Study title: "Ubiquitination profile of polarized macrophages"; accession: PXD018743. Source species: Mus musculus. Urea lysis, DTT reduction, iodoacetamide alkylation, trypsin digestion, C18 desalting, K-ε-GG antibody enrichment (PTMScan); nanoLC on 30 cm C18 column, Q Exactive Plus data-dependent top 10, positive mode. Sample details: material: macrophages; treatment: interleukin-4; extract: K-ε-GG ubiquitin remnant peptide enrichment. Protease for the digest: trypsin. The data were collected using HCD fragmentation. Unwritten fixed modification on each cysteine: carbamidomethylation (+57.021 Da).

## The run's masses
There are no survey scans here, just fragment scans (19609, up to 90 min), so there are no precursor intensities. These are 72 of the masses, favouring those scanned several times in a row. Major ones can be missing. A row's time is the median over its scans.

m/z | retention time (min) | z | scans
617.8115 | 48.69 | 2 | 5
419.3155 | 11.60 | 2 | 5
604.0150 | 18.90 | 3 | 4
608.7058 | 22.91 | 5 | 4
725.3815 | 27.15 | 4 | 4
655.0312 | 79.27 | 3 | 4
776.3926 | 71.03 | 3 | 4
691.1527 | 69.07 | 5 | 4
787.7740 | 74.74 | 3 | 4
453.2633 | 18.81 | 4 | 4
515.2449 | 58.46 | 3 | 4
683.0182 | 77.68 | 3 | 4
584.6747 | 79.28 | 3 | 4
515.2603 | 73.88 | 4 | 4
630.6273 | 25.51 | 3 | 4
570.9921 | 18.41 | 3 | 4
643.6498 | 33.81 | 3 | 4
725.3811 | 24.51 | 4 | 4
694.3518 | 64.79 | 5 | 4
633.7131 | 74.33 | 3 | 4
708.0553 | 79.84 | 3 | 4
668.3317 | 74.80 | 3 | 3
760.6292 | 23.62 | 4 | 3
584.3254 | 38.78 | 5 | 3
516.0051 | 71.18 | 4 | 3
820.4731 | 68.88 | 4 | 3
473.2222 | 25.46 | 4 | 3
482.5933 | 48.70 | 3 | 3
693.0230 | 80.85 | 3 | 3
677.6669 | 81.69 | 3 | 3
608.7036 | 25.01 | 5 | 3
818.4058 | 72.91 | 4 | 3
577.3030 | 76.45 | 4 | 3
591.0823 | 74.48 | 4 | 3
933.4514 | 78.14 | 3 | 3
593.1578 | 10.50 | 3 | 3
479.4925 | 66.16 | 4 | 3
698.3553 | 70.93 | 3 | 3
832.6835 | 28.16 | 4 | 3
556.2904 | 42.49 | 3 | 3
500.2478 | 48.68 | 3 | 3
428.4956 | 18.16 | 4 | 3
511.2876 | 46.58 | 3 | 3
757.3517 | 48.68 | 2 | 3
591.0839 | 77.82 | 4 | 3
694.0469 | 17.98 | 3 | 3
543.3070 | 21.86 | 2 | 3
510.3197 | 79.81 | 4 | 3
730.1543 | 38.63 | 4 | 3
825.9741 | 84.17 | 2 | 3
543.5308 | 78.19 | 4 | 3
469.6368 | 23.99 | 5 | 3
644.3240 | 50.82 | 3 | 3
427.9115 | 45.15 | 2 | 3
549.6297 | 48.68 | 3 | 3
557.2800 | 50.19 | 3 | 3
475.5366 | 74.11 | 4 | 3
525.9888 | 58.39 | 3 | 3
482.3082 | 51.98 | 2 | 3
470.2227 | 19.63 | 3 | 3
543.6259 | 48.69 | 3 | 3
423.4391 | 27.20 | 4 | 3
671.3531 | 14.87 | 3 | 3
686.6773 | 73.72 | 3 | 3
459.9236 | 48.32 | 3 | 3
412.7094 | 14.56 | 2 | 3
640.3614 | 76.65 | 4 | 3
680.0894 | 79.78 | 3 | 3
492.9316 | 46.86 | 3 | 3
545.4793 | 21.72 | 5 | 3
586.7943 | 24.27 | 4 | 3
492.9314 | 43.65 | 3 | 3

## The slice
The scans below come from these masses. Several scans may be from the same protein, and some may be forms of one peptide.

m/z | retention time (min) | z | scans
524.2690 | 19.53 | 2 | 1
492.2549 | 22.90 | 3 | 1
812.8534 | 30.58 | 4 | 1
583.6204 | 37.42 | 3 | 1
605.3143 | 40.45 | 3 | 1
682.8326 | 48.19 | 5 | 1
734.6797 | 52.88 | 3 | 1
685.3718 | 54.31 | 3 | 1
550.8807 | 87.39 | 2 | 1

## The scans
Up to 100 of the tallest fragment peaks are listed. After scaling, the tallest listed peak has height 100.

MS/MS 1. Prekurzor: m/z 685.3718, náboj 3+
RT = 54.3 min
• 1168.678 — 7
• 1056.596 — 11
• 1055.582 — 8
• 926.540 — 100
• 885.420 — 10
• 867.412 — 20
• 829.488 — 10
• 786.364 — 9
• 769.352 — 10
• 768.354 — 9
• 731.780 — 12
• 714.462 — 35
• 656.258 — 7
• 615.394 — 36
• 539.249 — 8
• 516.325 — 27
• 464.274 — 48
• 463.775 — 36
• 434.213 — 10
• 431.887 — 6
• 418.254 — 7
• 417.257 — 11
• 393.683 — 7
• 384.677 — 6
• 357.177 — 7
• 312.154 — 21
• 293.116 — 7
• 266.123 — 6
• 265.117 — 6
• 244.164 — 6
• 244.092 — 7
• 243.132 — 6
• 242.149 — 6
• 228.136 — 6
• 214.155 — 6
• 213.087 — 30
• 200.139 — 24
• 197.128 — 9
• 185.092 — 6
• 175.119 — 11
Putative IDs: {"QLDQAETVLEPDVVVK[GG]R with an M+1 precursor": "99%"}
Protein: Selenoprotein S (Selenos, Q9BCZ4)
Fragment matches:
926.540,y7
464.274,y7²⁺ isotope
615.394,y4
463.775,y7²⁺
714.462,y5
213.087,internal-PD
516.325,y3
312.154,internal-PDV
867.412,b8-H2O
175.119,y1
417.257,y2
885.420,b8
829.488,y6
769.352,b7-H2O isotope
786.364,b7
768.354,b7-H2O
539.249,b5-NH3
1055.582,y8
1168.678,y9
244.092,internal-DQ
357.177,b3
214.155,a2
185.092,internal-PD-CO
243.132,internal-LE
242.149,b2

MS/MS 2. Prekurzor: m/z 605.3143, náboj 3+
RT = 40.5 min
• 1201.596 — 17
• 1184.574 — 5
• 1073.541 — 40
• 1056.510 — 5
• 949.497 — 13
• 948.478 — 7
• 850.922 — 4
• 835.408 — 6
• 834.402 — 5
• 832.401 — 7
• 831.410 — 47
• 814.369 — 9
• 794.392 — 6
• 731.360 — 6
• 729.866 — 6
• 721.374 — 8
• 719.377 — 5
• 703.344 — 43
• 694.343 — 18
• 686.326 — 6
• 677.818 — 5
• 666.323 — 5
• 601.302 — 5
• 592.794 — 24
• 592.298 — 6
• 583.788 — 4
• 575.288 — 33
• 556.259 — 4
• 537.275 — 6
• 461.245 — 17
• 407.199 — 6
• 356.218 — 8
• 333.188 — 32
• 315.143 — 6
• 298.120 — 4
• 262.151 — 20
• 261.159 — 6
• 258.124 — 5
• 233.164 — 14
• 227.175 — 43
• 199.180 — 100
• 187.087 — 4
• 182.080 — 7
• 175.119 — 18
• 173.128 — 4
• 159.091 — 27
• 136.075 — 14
Putative IDs: {"LLEAWQK[GG]QQNQASR": "99%"}
Protein: ATP-binding cassette sub-family C member 3 (Abcc3, B2RX12)
Fragment matches:
199.180,a2
831.410,y7
703.344,y6
227.175,b2
1073.541,y8
575.288,y5
333.188,y3
159.091,W immonium
592.794,y9-NH3²⁺
262.151,y2
694.343,y10²⁺
175.119,y1
1201.596,y9
461.245,y4
814.369,y7-NH3
356.218,b3
407.199,y7-H2O²⁺
729.866,y11²⁺
592.298,y9-H2O²⁺
315.143,internal-WQ
686.326,y6-NH3
537.275,y8²⁺
794.392,y12²⁺
1184.574,y9-NH3
601.302,y9²⁺
1056.510,y8-NH3
258.124,internal-AW
850.922,y13²⁺

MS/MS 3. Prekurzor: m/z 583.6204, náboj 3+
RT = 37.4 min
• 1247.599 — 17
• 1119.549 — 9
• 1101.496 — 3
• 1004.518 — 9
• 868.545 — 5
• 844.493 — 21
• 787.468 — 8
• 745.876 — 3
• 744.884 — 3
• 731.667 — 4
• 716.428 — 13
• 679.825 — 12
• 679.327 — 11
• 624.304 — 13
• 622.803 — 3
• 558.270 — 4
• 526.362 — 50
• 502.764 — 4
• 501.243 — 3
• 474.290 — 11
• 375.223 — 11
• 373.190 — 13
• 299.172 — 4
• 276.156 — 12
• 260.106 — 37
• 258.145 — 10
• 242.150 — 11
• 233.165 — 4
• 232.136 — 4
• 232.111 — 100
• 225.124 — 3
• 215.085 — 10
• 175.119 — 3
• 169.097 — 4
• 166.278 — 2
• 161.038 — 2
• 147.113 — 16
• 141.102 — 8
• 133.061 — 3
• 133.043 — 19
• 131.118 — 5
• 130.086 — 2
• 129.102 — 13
Putative IDs: unknown

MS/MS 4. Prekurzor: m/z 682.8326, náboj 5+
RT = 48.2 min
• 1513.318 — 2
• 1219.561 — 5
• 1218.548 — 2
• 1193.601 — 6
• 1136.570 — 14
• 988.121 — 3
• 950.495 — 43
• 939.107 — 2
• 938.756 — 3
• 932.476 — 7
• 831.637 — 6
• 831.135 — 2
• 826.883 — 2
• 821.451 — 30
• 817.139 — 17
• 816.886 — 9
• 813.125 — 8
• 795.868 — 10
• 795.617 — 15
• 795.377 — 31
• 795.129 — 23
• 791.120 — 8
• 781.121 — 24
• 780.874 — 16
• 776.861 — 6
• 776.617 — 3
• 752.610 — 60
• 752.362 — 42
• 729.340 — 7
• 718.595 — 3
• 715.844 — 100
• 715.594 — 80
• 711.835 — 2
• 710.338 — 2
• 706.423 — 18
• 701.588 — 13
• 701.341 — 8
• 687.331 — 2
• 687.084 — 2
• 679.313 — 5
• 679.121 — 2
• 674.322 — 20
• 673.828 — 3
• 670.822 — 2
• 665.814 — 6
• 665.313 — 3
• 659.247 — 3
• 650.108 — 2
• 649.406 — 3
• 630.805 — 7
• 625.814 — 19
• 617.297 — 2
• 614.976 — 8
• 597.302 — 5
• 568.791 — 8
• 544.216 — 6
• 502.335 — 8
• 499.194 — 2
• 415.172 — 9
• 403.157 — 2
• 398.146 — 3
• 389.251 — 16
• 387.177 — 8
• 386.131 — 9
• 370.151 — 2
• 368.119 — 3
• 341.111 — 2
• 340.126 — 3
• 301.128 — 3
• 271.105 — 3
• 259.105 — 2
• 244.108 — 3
Putative IDs: none found

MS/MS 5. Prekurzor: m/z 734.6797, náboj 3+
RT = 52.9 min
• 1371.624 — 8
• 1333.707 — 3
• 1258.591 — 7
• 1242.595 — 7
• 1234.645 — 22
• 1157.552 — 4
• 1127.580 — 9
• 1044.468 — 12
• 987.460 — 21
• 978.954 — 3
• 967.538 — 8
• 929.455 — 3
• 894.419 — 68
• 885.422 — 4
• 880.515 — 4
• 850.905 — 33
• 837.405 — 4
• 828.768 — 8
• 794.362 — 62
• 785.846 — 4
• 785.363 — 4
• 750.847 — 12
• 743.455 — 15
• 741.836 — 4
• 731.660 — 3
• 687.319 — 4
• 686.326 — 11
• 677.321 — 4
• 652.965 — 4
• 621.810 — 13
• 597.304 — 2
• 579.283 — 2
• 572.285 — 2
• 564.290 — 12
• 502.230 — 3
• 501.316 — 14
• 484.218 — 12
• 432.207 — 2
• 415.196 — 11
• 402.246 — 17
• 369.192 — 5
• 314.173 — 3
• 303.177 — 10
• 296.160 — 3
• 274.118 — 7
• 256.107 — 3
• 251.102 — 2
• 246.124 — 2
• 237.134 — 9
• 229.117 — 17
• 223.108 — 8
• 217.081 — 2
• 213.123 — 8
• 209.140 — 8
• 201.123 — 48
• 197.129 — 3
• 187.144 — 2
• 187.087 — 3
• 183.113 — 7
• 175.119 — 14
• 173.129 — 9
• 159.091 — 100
Putative IDs: {"DLWSLSEEDCSHK[GG]VVQR": "99%"}
Protein: ATP-binding cassette sub-family C member 3 (Abcc3, B2RX12)
Fragment matches:
159.091,W immonium
894.419,y14²⁺
794.362,y12²⁺
201.123,a2
850.905,y13²⁺
987.460,y15²⁺
229.117,b2
402.246,y3
743.455,y5
175.119,y1
501.316,y4
621.810,y9²⁺
564.290,y8²⁺
750.847,y11²⁺
484.218,b4-H2O
686.326,y10²⁺
415.196,b3
303.177,y2
1127.580,y8
967.538,y7
274.118,internal-WS
1242.595,y9
885.422,y14-H2O²⁺
741.836,y11-H2O²⁺
880.515,y6
785.846,y12-NH3²⁺
785.363,y12-H2O²⁺
677.321,y10-H2O²⁺
256.107,internal-WS-H2O
502.230,b4
978.954,y15-NH3²⁺
246.124,internal-WS-CO
597.304,b5-H2O
217.081,internal-SE

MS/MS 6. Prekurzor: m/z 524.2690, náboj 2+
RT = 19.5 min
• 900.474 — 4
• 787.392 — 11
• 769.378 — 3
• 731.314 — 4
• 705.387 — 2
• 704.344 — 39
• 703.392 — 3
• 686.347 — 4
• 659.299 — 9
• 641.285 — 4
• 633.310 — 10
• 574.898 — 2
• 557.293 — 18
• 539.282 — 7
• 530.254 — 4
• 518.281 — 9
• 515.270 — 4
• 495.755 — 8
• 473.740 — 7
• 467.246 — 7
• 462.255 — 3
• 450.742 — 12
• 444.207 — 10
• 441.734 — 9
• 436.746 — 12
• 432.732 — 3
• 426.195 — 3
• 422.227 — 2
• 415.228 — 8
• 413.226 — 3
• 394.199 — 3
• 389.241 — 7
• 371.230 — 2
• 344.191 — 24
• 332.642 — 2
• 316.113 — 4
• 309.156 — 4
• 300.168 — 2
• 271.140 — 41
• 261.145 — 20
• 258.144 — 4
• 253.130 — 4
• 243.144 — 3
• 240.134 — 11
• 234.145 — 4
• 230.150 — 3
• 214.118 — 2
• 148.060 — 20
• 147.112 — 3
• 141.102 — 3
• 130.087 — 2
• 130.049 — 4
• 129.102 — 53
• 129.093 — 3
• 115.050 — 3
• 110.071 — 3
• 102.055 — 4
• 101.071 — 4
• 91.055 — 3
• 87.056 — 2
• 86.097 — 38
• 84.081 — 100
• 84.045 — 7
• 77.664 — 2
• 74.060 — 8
Putative IDs: {"TK[GG]ADEKLE": "99%"}
Protein: Transmembrane 6 superfamily member 1 (Tm6sf1, P58749)
Fragment matches:
84.081,K-NH3 immonium
704.344,y6
86.097,L/I immonium
344.191,b2
148.060,y1
261.145,y2
450.742,b7²⁺
240.134,internal-EK-H2O
787.392,b6
444.207,internal-ADEK
633.310,y5
659.299,b5
441.734,b7-H2O²⁺
518.281,y4
74.060,a1
415.228,b3
389.241,y3
84.045,E-H2O immonium
473.740,y7²⁺
102.055,E immonium
900.474,b7
258.144,internal-EK
641.285,b5-H2O
316.113,internal-ADE
515.270,parent-H2O²⁺
530.254,b4
130.049,y1-H2O
394.199,b6²⁺
769.378,b6-H2O
230.150,internal-EK-CO
371.230,y3-H2O

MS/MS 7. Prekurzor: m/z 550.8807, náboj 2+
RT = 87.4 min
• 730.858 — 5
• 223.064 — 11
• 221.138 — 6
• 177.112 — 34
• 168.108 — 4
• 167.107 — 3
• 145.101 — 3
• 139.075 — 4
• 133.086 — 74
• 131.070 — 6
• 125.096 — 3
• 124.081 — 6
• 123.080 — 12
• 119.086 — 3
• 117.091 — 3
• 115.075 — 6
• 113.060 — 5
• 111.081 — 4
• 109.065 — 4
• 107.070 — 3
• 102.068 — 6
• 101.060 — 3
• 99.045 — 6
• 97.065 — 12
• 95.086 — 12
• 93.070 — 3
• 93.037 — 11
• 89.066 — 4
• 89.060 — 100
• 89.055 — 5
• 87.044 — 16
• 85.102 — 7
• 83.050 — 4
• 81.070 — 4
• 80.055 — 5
Putative IDs: no reliable match

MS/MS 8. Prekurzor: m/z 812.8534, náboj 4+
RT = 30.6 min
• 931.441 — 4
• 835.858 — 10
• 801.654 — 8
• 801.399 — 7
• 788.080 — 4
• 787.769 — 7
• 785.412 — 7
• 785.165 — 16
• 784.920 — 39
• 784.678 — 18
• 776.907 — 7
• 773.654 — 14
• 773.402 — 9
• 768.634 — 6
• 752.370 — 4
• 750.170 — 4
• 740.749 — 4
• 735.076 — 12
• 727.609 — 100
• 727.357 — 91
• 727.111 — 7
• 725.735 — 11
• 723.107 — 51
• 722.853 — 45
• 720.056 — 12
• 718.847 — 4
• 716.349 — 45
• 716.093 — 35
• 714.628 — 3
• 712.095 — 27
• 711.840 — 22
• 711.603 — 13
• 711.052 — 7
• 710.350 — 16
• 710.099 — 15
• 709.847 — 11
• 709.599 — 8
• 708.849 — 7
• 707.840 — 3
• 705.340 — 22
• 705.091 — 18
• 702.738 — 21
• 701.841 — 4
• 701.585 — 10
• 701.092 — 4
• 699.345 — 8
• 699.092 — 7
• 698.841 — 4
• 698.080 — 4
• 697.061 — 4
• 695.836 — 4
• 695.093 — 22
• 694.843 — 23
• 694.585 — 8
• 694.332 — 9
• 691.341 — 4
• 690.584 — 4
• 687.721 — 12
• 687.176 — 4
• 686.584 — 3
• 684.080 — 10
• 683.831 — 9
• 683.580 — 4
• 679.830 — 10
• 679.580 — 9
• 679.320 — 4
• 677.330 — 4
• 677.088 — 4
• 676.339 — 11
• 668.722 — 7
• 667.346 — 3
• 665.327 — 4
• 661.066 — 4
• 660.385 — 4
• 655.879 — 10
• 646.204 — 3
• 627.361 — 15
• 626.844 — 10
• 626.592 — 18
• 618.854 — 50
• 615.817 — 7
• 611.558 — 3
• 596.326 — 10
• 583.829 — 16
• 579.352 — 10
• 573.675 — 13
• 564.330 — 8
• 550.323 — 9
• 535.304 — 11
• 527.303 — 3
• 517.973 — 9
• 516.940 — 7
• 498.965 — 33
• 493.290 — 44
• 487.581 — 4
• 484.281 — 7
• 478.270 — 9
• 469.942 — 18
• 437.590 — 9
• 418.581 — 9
Putative IDs: unknown

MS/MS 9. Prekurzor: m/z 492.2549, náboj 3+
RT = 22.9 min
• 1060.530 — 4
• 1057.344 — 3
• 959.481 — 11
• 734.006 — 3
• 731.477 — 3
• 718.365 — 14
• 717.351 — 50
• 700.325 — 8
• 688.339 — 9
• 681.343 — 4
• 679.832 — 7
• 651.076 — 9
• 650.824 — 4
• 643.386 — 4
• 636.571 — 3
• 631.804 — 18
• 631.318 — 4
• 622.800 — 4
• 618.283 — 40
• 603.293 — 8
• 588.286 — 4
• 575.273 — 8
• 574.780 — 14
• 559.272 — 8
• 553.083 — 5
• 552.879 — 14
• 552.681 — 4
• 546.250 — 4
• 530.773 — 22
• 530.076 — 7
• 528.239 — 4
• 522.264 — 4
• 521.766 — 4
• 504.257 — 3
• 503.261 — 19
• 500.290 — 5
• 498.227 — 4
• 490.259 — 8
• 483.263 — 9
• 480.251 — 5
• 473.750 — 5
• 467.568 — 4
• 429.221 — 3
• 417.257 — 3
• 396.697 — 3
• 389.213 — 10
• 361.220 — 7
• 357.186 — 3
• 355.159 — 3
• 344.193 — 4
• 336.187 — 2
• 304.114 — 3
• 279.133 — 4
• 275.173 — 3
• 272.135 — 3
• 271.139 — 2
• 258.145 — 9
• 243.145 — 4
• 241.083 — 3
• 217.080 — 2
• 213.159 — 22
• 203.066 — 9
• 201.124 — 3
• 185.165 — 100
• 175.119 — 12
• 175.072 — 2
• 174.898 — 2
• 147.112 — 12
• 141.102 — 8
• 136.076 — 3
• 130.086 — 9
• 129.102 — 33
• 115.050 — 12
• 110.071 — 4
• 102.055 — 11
Putative IDs: {"VLSDTK[GG]VDNNQK": "99%"}
Protein: ATP-binding cassette sub-family C member 3 (Abcc3, B2RX12)
Fragment matches:
185.165,a2
717.351,y6
618.283,y5
129.102,y1-H2O
530.773,y8²⁺
213.159,b2
503.261,y4
631.804,y10²⁺
147.112,y1
959.481,y7
389.213,y3
203.066,internal-SD
258.145,y2-NH3
688.339,y11²⁺
130.086,y1-NH3
700.325,y6-NH3
679.832,y11-NH3²⁺
480.251,y7²⁺
546.250,internal-SDTK[GG]
344.193,internal-TK[GG]
622.800,y10-H2O²⁺
522.264,y8-NH3²⁺
588.286,y9²⁺
1060.530,y8
521.766,y8-H2O²⁺
304.114,internal-SDT
201.124,internal-LS
275.173,y2
175.072,internal-SD-CO
217.080,internal-DT

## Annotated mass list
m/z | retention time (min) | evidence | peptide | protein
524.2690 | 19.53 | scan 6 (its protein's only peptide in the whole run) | TK[GG]ADEKLE | Tm6sf1 (rests on one peptide)
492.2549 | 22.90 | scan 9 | VLSDTK[GG]VDNNQK | Abcc3
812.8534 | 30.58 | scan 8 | unknown | -
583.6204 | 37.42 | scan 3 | unknown | -
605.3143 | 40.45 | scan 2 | LLEAWQK[GG]QQNQASR | Abcc3
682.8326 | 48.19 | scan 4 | unknown | -
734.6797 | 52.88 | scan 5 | DLWSLSEEDCSHK[GG]VVQR | Abcc3
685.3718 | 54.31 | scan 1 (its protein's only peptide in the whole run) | QLDQAETVLEPDVVVK[GG]R with an M+1 precursor | Selenos (rests on one peptide)
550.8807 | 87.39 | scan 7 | unknown | -

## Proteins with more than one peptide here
- Scans 2, 5 and 9: 3 peptides of ATP-binding cassette sub-family C member 3 (Abcc3, B2RX12). These scans cover residues 239-269 and 1168-1179 of its 1523 residues.